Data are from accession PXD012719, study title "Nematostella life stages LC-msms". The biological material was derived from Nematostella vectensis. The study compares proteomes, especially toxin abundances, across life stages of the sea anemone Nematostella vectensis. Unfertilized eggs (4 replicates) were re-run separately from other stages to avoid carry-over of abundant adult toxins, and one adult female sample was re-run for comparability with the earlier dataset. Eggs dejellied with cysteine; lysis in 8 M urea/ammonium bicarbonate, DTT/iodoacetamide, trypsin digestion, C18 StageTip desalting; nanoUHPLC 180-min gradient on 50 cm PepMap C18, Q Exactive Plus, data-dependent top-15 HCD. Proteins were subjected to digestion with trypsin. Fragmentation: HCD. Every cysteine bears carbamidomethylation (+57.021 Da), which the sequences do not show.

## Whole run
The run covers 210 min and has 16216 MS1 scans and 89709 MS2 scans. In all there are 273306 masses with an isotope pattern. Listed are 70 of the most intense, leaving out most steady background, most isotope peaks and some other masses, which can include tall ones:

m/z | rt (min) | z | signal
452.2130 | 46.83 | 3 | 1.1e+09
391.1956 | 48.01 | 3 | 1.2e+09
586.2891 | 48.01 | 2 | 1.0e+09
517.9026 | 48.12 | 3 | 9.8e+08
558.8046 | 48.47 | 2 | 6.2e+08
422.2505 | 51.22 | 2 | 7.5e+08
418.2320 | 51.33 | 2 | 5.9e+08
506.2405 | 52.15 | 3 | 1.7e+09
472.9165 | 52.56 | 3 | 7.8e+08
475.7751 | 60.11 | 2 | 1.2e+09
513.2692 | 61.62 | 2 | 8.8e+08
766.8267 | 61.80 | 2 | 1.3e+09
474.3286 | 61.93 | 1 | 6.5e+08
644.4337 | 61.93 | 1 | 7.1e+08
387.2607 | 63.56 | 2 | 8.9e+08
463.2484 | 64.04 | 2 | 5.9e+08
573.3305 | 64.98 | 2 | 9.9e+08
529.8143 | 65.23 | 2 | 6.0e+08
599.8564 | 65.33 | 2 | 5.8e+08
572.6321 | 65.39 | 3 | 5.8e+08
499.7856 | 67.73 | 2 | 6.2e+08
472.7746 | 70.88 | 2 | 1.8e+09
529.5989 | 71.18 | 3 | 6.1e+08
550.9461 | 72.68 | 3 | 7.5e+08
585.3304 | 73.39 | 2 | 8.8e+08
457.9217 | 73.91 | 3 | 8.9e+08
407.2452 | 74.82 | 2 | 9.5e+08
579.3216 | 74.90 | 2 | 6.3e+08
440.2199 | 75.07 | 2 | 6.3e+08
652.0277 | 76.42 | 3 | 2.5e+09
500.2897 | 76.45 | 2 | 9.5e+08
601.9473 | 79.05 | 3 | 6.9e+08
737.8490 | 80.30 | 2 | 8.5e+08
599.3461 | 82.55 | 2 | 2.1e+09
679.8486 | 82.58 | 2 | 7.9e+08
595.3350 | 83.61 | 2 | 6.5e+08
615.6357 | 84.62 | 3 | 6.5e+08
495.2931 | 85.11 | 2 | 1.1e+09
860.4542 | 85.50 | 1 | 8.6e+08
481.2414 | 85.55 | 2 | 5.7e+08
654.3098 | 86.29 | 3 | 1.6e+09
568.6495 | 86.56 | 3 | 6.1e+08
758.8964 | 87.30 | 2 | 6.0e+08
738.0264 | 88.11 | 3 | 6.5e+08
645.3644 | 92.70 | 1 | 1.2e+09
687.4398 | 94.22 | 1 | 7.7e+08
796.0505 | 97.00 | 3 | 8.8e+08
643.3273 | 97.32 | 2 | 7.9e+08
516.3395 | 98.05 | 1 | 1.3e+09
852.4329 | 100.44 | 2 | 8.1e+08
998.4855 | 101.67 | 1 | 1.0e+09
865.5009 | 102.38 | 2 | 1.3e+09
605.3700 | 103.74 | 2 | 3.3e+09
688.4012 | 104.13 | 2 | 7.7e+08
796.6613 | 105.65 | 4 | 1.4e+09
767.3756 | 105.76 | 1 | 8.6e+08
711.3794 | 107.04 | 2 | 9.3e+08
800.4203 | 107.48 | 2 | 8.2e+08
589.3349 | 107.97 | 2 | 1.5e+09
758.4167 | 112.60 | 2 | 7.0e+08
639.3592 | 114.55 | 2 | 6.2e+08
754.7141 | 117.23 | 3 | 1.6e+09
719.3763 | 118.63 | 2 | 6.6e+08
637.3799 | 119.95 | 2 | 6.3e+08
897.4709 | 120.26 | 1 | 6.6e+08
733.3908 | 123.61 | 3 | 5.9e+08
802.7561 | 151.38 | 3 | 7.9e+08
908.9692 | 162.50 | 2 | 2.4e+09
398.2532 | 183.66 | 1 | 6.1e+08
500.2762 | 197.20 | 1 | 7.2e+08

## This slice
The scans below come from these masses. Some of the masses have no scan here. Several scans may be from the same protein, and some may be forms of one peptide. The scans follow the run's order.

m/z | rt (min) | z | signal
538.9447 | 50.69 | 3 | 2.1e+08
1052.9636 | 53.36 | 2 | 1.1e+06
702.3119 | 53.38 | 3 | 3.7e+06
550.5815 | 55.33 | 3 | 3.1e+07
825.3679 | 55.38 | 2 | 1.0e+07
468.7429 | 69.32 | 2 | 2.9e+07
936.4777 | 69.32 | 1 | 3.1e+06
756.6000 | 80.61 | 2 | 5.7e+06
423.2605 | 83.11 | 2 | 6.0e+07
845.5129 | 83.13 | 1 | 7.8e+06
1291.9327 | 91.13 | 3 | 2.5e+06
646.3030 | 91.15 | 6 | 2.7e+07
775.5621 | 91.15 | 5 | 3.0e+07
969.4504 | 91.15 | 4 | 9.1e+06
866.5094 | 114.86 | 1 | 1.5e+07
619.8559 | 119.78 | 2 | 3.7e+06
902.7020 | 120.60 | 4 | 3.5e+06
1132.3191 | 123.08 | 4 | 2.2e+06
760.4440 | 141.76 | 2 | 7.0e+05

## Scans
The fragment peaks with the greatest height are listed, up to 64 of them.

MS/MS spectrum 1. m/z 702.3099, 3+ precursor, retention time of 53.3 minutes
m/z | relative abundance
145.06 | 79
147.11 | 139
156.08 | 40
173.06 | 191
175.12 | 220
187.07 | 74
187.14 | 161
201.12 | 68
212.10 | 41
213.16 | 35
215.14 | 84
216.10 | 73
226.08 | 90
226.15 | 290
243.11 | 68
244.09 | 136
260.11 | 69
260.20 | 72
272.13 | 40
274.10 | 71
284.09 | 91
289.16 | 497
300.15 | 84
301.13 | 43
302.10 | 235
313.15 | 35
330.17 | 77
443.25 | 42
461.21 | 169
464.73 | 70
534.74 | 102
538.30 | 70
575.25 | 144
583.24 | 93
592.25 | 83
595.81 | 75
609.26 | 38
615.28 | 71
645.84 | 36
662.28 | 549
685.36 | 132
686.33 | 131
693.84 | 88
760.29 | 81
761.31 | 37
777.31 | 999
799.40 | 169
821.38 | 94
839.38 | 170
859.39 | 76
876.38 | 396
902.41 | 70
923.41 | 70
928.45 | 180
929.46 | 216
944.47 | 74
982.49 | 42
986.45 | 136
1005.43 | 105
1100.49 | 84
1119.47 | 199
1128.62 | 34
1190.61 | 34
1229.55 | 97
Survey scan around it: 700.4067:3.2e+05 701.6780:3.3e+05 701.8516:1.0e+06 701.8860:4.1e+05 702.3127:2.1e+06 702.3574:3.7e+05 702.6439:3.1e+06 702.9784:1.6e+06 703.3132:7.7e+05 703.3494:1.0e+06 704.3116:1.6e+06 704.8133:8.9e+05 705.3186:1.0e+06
Assignment: DGEPKPNTFNEVDSNGDNR (0.99)
Protein: peptidylprolyl isomerase (NEMVEDRAFT_v1g162983, A7RUV7)
Ion assignments: a2 = 145.06 | b2 = 173.06 | y1 = 175.12 | internal GE = 187.07 | internal PN = 212.10 | internal NT = 216.10 | internal NE-H2O = 226.08 | internal PK = 226.15 | internal NE = 244.09 | y2-NH3 = 272.13 | a3 = 274.10 | b3-H2O = 284.09 | y2 = 289.16 | b3 = 302.10 | internal PNT = 313.15 | y4 = 461.21 | internal PKPNT = 538.30 | y5 = 575.25 | b11^2 = 615.28 | y6 = 662.28 | internal PKPNTF = 685.36 | y7-NH3 = 760.29 | y7 = 777.31 | b8-H2O = 821.38 | b8 = 839.38 | y8 = 876.38 | y16^2 = 902.41 | b9 = 986.45 | y9 = 1005.43 | b10 = 1100.49 | y10 = 1119.47 | b11 = 1229.55

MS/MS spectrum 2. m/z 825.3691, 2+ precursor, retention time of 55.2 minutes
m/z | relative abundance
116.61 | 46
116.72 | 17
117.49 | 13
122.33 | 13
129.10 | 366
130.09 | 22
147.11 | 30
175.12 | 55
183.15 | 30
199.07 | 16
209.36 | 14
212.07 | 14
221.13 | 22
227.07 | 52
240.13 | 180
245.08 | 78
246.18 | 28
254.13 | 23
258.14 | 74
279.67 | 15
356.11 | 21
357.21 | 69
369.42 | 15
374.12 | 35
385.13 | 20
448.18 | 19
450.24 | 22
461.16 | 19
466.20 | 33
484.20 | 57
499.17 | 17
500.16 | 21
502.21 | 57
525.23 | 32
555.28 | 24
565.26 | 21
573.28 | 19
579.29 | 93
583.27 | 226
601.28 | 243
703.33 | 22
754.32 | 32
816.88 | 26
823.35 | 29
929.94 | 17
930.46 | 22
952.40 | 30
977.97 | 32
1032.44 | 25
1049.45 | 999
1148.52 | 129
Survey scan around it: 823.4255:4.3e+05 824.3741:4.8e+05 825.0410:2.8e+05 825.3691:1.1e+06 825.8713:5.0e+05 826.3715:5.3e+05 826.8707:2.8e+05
Assignment: EDEKVPEEDEFQR (0.99)
Protein: peptidylprolyl isomerase (NEMVEDRAFT_v1g162983, A7RUV7)
Ion assignments: y1 = 175.12 | b2-H2O = 227.07 | internal EK-H2O = 240.13 | b2 = 245.08 | internal EK = 258.14 | b3-H2O = 356.11 | internal EKV = 357.21 | b3 = 374.12 | y3 = 450.24 | b4-H2O = 484.20 | b4 = 502.21 | y8^2 = 525.23 | a5 = 573.28 | y4 = 579.29 | b5-H2O = 583.27 | b5 = 601.28 | y11^2 = 703.33 | y6 = 823.35 | y7 = 952.40 | y8-NH3 = 1032.44 | y8 = 1049.45 | y9 = 1148.52

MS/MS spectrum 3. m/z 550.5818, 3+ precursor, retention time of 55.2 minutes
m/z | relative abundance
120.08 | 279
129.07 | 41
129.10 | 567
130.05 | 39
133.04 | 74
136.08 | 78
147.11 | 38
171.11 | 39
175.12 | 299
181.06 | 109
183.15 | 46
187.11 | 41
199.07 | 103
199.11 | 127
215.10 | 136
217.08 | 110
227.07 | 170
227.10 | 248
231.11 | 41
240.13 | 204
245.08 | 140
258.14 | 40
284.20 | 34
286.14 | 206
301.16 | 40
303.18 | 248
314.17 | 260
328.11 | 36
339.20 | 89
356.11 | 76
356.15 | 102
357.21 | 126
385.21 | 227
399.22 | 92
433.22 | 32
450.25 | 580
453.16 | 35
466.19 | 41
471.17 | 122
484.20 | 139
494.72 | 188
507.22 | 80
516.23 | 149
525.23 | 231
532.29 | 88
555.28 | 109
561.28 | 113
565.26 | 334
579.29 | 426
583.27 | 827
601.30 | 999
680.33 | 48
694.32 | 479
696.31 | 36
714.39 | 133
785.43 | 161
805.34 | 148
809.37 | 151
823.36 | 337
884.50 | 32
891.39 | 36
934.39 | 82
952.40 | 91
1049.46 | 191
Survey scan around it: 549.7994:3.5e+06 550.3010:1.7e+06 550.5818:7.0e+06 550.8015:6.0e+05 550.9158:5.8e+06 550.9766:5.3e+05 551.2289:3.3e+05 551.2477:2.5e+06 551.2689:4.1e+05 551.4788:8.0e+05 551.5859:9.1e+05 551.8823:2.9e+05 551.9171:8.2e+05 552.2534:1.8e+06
The same neutral mass as scan 2, in a different charge state and at about the same time. Shared peaks include scan 2's b2, y1, y3, y4, y6, y7 and y8^2.
Assignment: EDEKVPEEDEFQR (0.99)
Protein: peptidylprolyl isomerase (NEMVEDRAFT_v1g162983, A7RUV7)
Ion assignments: imm F = 120.08 | y1 = 175.12 | internal PE-CO = 199.11 | a2 = 217.08 | b2-H2O = 227.07 | internal PE = 227.10 | internal EK-H2O = 240.13 | b2 = 245.08 | internal EK = 258.14 | y2 = 303.18 | internal EKV-H2O = 339.20 | b3-H2O = 356.11 | internal PEE = 356.15 | internal EKV = 357.21 | y3-NH3 = 433.22 | y3 = 450.25 | internal PEED = 471.17 | b4-H2O = 484.20 | y8-H2O^2 = 516.23 | y8^2 = 525.23 | y4-H2O = 561.28 | y4 = 579.29 | b5-H2O = 583.27 | b6-H2O = 680.33 | y5 = 694.32 | y6-H2O = 805.34 | b7-H2O = 809.37 | y6 = 823.36 | y7-H2O = 934.39 | y7 = 952.40

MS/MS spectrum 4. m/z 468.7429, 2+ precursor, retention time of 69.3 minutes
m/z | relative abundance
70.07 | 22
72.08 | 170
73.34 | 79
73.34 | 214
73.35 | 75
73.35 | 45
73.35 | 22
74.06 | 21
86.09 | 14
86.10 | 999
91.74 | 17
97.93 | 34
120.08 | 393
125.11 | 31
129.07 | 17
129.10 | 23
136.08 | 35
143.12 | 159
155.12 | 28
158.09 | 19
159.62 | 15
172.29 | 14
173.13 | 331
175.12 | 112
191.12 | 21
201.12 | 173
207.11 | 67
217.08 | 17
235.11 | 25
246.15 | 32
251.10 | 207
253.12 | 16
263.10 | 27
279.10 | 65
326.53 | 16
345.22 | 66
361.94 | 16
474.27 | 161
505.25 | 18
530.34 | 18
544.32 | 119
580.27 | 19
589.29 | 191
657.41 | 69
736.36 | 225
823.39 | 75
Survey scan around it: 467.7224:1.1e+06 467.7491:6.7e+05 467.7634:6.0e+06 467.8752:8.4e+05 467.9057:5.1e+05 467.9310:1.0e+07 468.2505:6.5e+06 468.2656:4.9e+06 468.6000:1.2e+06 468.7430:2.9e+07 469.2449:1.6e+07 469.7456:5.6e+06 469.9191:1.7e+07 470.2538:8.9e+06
Assignment: LSFDEVAR (0.99)
Protein: peptidylprolyl isomerase (NEMVEDRAFT_v1g162983, A7RUV7)
Ion assignments: imm V = 72.08 | imm L/I = 86.10 | imm F = 120.08 | y1-NH3 = 158.09 | a2 = 173.13 | y1 = 175.12 | b2 = 201.12 | internal SF-CO = 207.11 | internal SF = 235.11 | y2 = 246.15 | internal FD = 263.10 | y3 = 345.22 | y4 = 474.27 | y5 = 589.29 | y6 = 736.36 | y7 = 823.39

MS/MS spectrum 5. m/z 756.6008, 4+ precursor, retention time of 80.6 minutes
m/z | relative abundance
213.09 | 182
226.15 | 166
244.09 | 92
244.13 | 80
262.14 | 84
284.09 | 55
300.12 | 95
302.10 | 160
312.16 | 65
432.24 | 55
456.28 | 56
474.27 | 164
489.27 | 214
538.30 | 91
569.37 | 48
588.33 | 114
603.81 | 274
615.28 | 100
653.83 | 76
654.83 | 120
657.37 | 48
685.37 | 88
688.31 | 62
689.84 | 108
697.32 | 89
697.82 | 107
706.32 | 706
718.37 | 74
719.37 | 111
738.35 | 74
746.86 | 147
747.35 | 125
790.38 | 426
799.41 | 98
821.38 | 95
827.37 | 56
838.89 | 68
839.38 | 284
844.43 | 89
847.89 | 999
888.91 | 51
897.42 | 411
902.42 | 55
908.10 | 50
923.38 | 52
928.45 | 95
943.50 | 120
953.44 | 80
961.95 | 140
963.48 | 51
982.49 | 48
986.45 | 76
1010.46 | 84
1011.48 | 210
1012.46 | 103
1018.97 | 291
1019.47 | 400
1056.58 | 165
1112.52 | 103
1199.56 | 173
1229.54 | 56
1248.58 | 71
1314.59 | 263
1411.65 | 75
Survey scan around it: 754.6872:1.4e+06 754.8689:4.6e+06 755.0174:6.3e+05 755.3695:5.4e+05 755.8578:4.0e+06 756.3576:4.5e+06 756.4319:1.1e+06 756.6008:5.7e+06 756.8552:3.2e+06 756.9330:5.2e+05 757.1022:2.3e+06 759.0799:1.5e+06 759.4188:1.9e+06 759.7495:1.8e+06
Assignment: DGEPKPNTFNEVDSNGDNRLSFDEVAR as its M+1 isotope (0.99)
Protein: peptidylprolyl isomerase (NEMVEDRAFT_v1g162983, A7RUV7)
Ion assignments: internal PK = 226.15 | internal NE = 244.09 | b3-H2O = 284.09 | b3 = 302.10 | y4 = 474.27 | internal PKPNT = 538.30 | y10^2 = 603.81 | b11^2 = 615.28 | internal PKPNTF = 685.37 | y12^2 = 689.84 | b7 = 738.35 | y13^2 = 746.86 | y14^2 = 790.38 | b8-H2O = 821.38 | y15-H2O^2 = 838.89 | b8 = 839.38 | y15^2 = 847.89 | y16-NH3^2 = 888.91 | y16^2 = 897.42 | y17-NH3^2 = 953.44 | y17^2 = 961.95 | b9 = 986.45 | y18-NH3^2 = 1010.46 | y18^2 = 1018.97 | y18^2 iso1 = 1019.47 | b11 = 1229.54 | y22^2 = 1248.58

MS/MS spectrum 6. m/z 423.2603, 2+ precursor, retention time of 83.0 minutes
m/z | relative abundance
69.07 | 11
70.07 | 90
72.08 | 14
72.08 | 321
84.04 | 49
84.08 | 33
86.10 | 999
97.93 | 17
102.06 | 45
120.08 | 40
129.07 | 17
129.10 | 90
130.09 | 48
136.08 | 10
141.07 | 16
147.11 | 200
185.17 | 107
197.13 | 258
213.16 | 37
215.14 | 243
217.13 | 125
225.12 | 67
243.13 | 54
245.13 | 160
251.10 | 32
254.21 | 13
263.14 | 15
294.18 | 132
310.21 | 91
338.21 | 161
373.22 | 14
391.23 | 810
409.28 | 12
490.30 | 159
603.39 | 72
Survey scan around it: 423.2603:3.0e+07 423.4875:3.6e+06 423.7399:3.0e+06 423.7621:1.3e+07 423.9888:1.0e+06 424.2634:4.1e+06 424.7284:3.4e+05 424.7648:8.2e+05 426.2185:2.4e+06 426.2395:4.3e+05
Assignment: ELIVPFK (0.99)
Protein: peptidylprolyl isomerase (NEMVEDRAFT_v1g162983, A7RUV7)
Ion assignments: imm P = 70.07 | imm V = 72.08 | imm E-H2O = 84.04 | imm K-NH3 = 84.08 | imm L/I = 86.10 | a1 = 102.06 | imm F = 120.08 | y1-H2O = 129.10 | y1-NH3 = 130.09 | y1 = 147.11 | internal IV-CO = 185.17 | internal VP = 197.13 | internal IV = 213.16 | a2 = 215.14 | internal PF-CO = 217.13 | b2-H2O = 225.12 | b2 = 243.13 | internal PF = 245.13 | y2 = 294.18 | internal IVP = 310.21 | b3-H2O = 338.21 | y3-H2O = 373.22 | y3 = 391.23 | y4 = 490.30 | y5 = 603.39

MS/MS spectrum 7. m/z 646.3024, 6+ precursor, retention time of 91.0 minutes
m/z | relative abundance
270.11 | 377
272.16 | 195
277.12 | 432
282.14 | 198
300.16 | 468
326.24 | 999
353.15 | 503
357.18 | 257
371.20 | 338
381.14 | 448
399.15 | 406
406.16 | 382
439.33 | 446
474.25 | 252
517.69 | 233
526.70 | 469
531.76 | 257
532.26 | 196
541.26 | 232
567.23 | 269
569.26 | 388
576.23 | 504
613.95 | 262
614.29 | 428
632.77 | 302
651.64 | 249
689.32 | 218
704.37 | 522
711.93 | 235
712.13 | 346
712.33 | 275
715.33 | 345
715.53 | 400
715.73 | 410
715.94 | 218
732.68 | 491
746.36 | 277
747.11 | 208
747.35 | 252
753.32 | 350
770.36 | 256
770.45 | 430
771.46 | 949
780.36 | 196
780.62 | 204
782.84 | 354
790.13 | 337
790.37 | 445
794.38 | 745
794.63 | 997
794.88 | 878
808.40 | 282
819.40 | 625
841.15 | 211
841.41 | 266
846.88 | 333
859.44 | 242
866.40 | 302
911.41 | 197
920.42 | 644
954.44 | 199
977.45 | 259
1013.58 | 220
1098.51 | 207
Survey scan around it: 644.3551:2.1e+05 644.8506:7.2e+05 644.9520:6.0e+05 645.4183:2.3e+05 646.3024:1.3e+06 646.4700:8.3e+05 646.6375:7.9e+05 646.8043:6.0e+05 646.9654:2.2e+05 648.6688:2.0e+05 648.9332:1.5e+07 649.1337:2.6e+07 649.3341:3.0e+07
Assignment: EGIPDGEGDESHQVIINEIFKEEDEDKDGYISHK as its M+1 isotope (0.85) or none of these (0.15)
Protein: peptidylprolyl isomerase (NEMVEDRAFT_v1g162983, A7RUV7)
Ion assignments: internal PDG = 270.11 | a3 = 272.16 | b3-H2O = 282.14 | b3 = 300.16 | internal VII = 326.24 | internal INE = 357.18 | y3 = 371.20 | internal PDGE = 399.15 | y8^2 = 474.25 | y9^2 = 531.76 | a6 = 541.26 | b6 = 569.26 | y15^3 = 613.95 | y15^3 iso1 = 614.29 | y16^3 = 651.64 | y6 = 704.37 | y18^3 = 732.68 | y13^2 = 782.84 | y7 = 819.40 | y14^2 = 846.88 | y15-H2O^2 = 911.41 | y15^2 = 920.42 | y18^2 = 1098.51

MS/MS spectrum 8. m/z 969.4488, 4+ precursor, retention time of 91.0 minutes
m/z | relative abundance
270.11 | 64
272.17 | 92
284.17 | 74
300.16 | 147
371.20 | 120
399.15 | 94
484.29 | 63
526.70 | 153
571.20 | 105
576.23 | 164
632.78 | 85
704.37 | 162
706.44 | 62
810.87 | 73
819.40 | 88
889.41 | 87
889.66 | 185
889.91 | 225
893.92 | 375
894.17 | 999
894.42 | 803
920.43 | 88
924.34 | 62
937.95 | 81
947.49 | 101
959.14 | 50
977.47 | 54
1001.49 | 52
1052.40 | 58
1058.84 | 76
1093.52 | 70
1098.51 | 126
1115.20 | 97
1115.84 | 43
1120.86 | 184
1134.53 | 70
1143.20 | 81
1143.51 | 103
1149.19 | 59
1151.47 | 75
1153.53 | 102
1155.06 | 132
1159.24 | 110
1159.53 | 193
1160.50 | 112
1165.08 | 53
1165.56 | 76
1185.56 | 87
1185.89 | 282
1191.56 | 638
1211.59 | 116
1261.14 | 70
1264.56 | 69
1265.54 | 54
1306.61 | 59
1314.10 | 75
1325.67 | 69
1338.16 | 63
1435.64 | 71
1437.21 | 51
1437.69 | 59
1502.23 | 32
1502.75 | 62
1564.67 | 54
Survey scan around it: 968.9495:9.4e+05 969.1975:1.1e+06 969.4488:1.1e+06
Assignment: EGIPDGEGDESHQVIINEIFKEEDEDKDGYISHK as its M+3 isotope (0.65) or EGIPDGEGDESHQ[Deamidated]VIINEIFKEEDEDKDGYISHK as its M+2 isotope (0.35)
Protein: peptidylprolyl isomerase (NEMVEDRAFT_v1g162983, A7RUV7)
Ion assignments (first sequence): internal PDG = 270.11 | y2 = 284.17 | b3 = 300.16 | y3 = 371.20 | internal PDGE = 399.15 | y4 = 484.29 | internal PDGEGD = 571.20 | y6 = 704.37 | y7 = 819.40 | y31^4 = 893.92 | y31^4 iso1 = 894.17 | b24^3 = 894.42 | y15^2 = 920.43 | y8 = 947.49 | y25^3 = 1001.49 | y27^3 = 1058.84 | y18^2 = 1098.51 | y29^3 = 1120.86 | y19^2 = 1155.06 | y10 = 1191.56 | y20^2 = 1211.59 | y21^2 = 1261.14 | y11 = 1306.61 | y12 = 1435.64 | y24^2 = 1437.21 | y13 = 1564.67

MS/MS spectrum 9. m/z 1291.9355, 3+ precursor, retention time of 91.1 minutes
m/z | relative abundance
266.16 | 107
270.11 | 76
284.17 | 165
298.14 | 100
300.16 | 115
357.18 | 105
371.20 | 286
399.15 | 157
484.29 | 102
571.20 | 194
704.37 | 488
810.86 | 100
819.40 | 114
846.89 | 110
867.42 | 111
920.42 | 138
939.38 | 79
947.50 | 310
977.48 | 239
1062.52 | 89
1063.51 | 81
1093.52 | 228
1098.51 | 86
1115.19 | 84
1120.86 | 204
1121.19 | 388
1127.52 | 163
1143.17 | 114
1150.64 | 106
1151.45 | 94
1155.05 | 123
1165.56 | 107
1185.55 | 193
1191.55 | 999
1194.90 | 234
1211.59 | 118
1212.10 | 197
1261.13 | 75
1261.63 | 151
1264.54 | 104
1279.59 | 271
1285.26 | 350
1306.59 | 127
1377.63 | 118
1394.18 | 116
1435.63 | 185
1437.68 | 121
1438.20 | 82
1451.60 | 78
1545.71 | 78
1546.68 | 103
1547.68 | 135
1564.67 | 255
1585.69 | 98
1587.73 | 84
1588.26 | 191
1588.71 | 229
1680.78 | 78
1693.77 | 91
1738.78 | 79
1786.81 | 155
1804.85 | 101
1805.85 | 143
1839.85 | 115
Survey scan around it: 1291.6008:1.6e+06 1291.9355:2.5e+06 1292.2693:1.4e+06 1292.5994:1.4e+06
Assignment: EGIPDGEGDESHQVIINEIFKEEDEDKDGYISHK as its M+2 isotope (0.90) or EGIPDGEGDESHQ[Deamidated]VIINEIFKEEDEDKDGYISHK as its M+1 isotope (0.10)
Protein: peptidylprolyl isomerase (NEMVEDRAFT_v1g162983, A7RUV7)
Ion assignments (first sequence): y2-H2O = 266.16 | internal PDG = 270.11 | y2 = 284.17 | b3 = 300.16 | internal INE = 357.18 | y3 = 371.20 | internal PDGE = 399.15 | y4 = 484.29 | internal PDGEGD = 571.20 | y6 = 704.37 | y7 = 819.40 | y14^2 = 846.89 | y15^2 = 920.42 | y8 = 947.50 | y9 = 1062.52 | y18^2 = 1098.51 | y19^2 = 1155.05 | y10 = 1191.55 | y20^2 = 1211.59 | y20^2 iso1 = 1212.10 | y21^2 = 1261.13 | y21^2 iso1 = 1261.63 | p-H2O^3 = 1285.26 | y11 = 1306.59 | y12 = 1435.63 | b15-NH3 = 1546.68 | b15-NH3 iso1 = 1547.68 | y13 = 1564.67 | y27^2 = 1587.73 | y29^2 = 1680.78 | y31^2 = 1786.81 | y15 = 1839.85

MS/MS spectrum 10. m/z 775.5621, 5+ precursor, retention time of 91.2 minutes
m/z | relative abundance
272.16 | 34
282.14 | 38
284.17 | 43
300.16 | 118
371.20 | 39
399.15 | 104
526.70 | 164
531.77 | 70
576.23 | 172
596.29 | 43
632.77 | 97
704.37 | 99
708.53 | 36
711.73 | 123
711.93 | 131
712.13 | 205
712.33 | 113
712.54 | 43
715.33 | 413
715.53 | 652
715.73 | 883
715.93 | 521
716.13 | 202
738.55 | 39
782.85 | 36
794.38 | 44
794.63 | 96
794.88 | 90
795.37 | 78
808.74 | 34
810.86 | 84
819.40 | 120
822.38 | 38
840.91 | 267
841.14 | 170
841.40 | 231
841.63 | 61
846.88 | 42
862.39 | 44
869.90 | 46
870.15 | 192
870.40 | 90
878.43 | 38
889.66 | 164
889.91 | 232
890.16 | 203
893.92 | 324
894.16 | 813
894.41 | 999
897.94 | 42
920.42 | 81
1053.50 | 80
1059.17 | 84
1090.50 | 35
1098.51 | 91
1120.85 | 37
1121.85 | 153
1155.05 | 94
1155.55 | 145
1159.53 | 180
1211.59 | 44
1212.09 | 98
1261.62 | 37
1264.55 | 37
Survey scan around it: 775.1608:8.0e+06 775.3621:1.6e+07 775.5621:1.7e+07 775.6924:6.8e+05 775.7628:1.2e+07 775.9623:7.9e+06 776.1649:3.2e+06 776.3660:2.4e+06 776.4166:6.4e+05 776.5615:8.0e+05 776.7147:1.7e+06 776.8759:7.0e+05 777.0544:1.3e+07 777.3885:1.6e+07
Assignment: EGIPDGEGDESHQVIINEIFKEEDEDKDGYISHK as its M+2 isotope (0.85) or none of these (0.15)
Protein: peptidylprolyl isomerase (NEMVEDRAFT_v1g162983, A7RUV7)
Ion assignments: a3 = 272.16 | b3-H2O = 282.14 | y2 = 284.17 | b3 = 300.16 | y3 = 371.20 | internal PDGE = 399.15 | y9^2 = 531.77 | y10^2 = 596.29 | y6 = 704.37 | y31^5 = 715.33 | y31^5 iso1 = 715.53 | y31^5 iso2 = 715.73 | y31^5 iso3 = 715.93 | y13^2 = 782.85 | y7 = 819.40 | y14^2 = 846.88 | b24^3 = 894.41 | y15^2 = 920.42 | b20^2 = 1090.50 | y18^2 = 1098.51 | y29^3 = 1120.85 | y19^2 = 1155.05 | y19^2 iso1 = 1155.55 | y20^2 = 1211.59 | y20^2 iso1 = 1212.09

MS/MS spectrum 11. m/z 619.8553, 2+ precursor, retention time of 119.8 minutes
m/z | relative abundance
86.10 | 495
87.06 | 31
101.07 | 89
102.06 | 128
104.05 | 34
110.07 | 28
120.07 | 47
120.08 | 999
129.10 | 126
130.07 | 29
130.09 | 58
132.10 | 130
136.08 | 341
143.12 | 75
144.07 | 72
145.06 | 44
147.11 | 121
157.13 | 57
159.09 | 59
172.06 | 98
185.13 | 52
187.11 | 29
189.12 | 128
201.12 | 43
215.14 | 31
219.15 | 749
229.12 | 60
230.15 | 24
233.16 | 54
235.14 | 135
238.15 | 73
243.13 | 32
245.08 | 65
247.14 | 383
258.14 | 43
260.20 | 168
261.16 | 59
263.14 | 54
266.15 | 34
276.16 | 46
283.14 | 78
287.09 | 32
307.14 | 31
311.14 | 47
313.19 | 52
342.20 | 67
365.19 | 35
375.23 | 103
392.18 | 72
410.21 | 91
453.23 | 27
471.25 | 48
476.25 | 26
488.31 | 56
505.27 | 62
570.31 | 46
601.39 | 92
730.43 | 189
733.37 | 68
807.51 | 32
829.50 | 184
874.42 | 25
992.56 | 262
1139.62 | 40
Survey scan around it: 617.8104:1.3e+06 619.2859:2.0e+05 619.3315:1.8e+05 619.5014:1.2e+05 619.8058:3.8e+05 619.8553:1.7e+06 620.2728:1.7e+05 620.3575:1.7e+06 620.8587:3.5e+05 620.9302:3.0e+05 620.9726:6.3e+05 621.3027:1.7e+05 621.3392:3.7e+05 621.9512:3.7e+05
Assignment: VFYVELLDIK (0.99)
Protein: peptidylprolyl isomerase (NEMVEDRAFT_v1g162983, A7RUV7)
Ion assignments: imm L/I = 86.10 | imm E = 102.06 | imm F = 120.08 | y1-H2O = 129.10 | y1-NH3 = 130.09 | imm Y = 136.08 | y1 = 147.11 | internal VE-CO = 201.12 | internal EL-CO = 215.14 | a2 = 219.15 | internal VE = 229.12 | internal YV-CO = 235.14 | internal EL = 243.13 | b2 = 247.14 | y2 = 260.20 | internal YV = 263.14 | internal FY-CO = 283.14 | internal FY = 311.14 | internal VEL = 342.20 | y3 = 375.23 | internal YVE = 392.18 | b3 = 410.21 | internal ELLD = 471.25 | y4 = 488.31 | internal YVEL = 505.27 | y5 = 601.39 | y6 = 730.43 | y7 = 829.50 | y8 = 992.56 | y9 = 1139.62

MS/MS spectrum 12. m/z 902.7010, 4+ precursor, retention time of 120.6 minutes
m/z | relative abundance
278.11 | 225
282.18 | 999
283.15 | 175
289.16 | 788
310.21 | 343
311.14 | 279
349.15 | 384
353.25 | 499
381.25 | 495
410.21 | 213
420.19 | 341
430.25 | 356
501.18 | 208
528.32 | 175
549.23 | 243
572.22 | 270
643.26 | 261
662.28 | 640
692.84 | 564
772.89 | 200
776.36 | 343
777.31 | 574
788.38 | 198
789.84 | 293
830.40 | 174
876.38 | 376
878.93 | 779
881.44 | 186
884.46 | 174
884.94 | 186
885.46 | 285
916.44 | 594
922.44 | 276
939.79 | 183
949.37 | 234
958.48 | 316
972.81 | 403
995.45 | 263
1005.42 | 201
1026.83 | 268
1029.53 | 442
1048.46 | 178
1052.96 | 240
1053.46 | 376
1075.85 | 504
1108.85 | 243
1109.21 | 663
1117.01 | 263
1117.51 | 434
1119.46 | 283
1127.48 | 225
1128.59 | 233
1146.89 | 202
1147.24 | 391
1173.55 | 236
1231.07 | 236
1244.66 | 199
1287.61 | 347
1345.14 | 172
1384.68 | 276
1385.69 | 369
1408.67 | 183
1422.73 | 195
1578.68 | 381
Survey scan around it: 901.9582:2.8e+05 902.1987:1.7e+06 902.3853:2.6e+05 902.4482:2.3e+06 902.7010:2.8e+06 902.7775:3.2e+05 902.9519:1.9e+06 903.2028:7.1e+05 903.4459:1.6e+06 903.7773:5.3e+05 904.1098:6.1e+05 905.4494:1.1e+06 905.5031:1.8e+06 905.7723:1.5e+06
Assignment: APLVFYVELLDIKDGEPKPNTFNEVDSNGDNR as its M+2 isotope (0.99)
Protein: peptidylprolyl isomerase (NEMVEDRAFT_v1g162983, A7RUV7)
Ion assignments: b3 = 282.18 | y2 = 289.16 | internal PLV = 310.21 | a4 = 353.25 | b4 = 381.25 | internal VFY = 410.21 | b5 = 528.32 | y6 = 662.28 | y7 = 777.31 | y14^2 = 789.84 | y8 = 876.38 | y18^2 = 995.45 | y9 = 1005.42 | y27^3 = 1026.83 | y19^2 = 1052.96 | y19^2 iso1 = 1053.46 | y28^3 = 1075.85 | y20^2 = 1117.01 | y20^2 iso1 = 1117.51 | y10 = 1119.46 | y21^2 = 1173.55 | y22^2 = 1231.07 | y23^2 = 1287.61 | y25^2 = 1408.67 | y14 = 1578.68

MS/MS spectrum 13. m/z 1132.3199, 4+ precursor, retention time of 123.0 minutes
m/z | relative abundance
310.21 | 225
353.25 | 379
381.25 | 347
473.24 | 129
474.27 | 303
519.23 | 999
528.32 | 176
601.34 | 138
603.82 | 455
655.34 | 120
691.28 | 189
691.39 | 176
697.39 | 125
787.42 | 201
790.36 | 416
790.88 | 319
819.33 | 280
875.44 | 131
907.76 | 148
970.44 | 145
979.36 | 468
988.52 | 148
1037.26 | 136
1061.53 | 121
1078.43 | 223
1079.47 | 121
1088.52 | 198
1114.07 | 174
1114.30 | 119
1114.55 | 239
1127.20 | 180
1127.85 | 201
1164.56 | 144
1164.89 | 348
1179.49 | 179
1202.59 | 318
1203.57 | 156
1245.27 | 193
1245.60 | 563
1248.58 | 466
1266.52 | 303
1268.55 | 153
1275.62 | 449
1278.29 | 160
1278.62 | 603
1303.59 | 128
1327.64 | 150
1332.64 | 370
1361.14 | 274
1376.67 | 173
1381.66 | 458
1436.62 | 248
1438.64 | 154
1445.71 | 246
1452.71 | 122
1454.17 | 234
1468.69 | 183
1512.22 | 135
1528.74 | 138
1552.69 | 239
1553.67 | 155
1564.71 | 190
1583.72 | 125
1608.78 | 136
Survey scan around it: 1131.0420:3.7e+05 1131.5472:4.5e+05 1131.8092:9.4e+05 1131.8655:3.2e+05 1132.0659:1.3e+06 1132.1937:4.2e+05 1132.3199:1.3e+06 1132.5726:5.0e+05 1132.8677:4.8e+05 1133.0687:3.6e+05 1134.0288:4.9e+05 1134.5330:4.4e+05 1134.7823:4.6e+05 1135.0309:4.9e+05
Assignment: APLVFYVELLDIKDGEPKPNTFNEVDSNGDNRLSFDEVAR as its M+3 isotope (0.90)
Protein: peptidylprolyl isomerase (NEMVEDRAFT_v1g162983, A7RUV7)
Ion assignments: internal PLV = 310.21 | a4 = 353.25 | b4 = 381.25 | y4 = 474.27 | b5 = 528.32 | y10^2 = 603.82 | b6 = 691.39 | y14^2 = 790.36 | y24^3 = 907.76 | y29^3 = 1088.52 | y31^3 = 1164.56 | y31^3 iso1 = 1164.89 | y33^3 = 1245.27 | y33^3 iso1 = 1245.60 | y22^2 = 1248.58 | y34^3 = 1278.29 | y34^3 iso1 = 1278.62 | y23-H2O^2 = 1303.59 | y35^3 = 1332.64 | y24^2 = 1361.14 | y36^3 = 1381.66 | y26^2 = 1454.17

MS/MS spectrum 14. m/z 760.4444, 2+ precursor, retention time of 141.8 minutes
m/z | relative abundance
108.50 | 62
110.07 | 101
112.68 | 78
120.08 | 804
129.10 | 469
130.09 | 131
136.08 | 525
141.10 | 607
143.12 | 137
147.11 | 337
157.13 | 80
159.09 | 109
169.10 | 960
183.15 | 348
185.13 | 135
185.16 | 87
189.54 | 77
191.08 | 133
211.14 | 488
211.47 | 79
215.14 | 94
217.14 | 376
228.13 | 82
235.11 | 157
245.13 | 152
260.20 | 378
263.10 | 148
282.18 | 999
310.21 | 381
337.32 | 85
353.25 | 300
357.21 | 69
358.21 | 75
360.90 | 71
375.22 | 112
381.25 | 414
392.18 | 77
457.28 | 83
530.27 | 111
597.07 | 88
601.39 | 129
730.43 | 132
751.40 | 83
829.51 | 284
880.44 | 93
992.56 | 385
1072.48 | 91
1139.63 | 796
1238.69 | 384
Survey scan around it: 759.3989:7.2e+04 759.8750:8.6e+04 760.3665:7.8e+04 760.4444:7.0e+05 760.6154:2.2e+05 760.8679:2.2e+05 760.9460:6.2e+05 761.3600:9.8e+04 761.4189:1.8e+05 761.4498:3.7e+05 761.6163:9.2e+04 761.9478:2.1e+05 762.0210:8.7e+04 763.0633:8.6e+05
Compared with scan 11, this peptide measures about 281.18 Da heavier. The peaks in common include scan 11's y1, y2, y3, y5, y6, y7, y8 and y9.
Assignment: APLVFYVELLDIK (0.99)
Protein: peptidylprolyl isomerase (NEMVEDRAFT_v1g162983, A7RUV7)
Ion assignments: imm F = 120.08 | y1-H2O = 129.10 | y1-NH3 = 130.09 | imm Y = 136.08 | a2 = 141.10 | y1 = 147.11 | b2 = 169.10 | internal PL-CO = 183.15 | internal PL = 211.14 | y2 = 260.20 | b3 = 282.18 | internal PLV = 310.21 | a4 = 353.25 | y3-H2O = 357.21 | y3 = 375.22 | b4 = 381.25 | internal YVE = 392.18 | internal PLVF = 457.28 | y5 = 601.39 | y6 = 730.43 | y7 = 829.51 | y8 = 992.56 | y9 = 1139.63

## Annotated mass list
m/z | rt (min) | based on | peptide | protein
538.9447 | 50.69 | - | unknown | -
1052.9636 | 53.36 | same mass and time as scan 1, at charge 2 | DGEPKPNTFNEVDSNGDNR | peptidylprolyl isomerase (A7RUV7)
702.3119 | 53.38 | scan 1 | DGEPKPNTFNEVDSNGDNR | peptidylprolyl isomerase (A7RUV7)
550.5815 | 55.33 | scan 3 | EDEKVPEEDEFQR | peptidylprolyl isomerase (A7RUV7)
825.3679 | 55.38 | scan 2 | EDEKVPEEDEFQR | peptidylprolyl isomerase (A7RUV7)
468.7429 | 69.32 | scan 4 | LSFDEVAR | peptidylprolyl isomerase (A7RUV7)
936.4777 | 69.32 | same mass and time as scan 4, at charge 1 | LSFDEVAR | peptidylprolyl isomerase (A7RUV7)
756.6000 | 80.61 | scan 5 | DGEPKPNTFNEVDSNGDNRLSFDEVAR as its M+1 isotope | peptidylprolyl isomerase (A7RUV7)
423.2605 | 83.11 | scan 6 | ELIVPFK | peptidylprolyl isomerase (A7RUV7)
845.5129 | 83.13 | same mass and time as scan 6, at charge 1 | ELIVPFK | peptidylprolyl isomerase (A7RUV7)
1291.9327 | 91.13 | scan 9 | EGIPDGEGDESHQVIINEIFKEEDEDKDGYISHK as its M+2 isotope | peptidylprolyl isomerase (A7RUV7)
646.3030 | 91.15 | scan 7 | EGIPDGEGDESHQVIINEIFKEEDEDKDGYISHK as its M+1 isotope | peptidylprolyl isomerase (A7RUV7)
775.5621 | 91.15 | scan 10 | EGIPDGEGDESHQVIINEIFKEEDEDKDGYISHK as its M+2 isotope | peptidylprolyl isomerase (A7RUV7)
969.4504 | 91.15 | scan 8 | EGIPDGEGDESHQVIINEIFKEEDEDKDGYISHK as its M+3 isotope (uncertain) | peptidylprolyl isomerase (A7RUV7)
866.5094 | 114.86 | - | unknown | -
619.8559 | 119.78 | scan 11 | VFYVELLDIK | peptidylprolyl isomerase (A7RUV7)
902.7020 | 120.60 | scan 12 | APLVFYVELLDIKDGEPKPNTFNEVDSNGDNR as its M+2 isotope | peptidylprolyl isomerase (A7RUV7)
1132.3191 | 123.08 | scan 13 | APLVFYVELLDIKDGEPKPNTFNEVDSNGDNRLSFDEVAR as its M+3 isotope | peptidylprolyl isomerase (A7RUV7)
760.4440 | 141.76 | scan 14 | APLVFYVELLDIK | peptidylprolyl isomerase (A7RUV7)

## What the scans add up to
- Scans 1, 2, 3, 4, 5, 6, 7, 8, 9, 10, 11, 12, 13 and 14: 10 peptides of peptidylprolyl isomerase (NEMVEDRAFT_v1g162983, A7RUV7). These scans cover residues 23-35, 105-111, 127-166 and 171-204 of its 214 residues.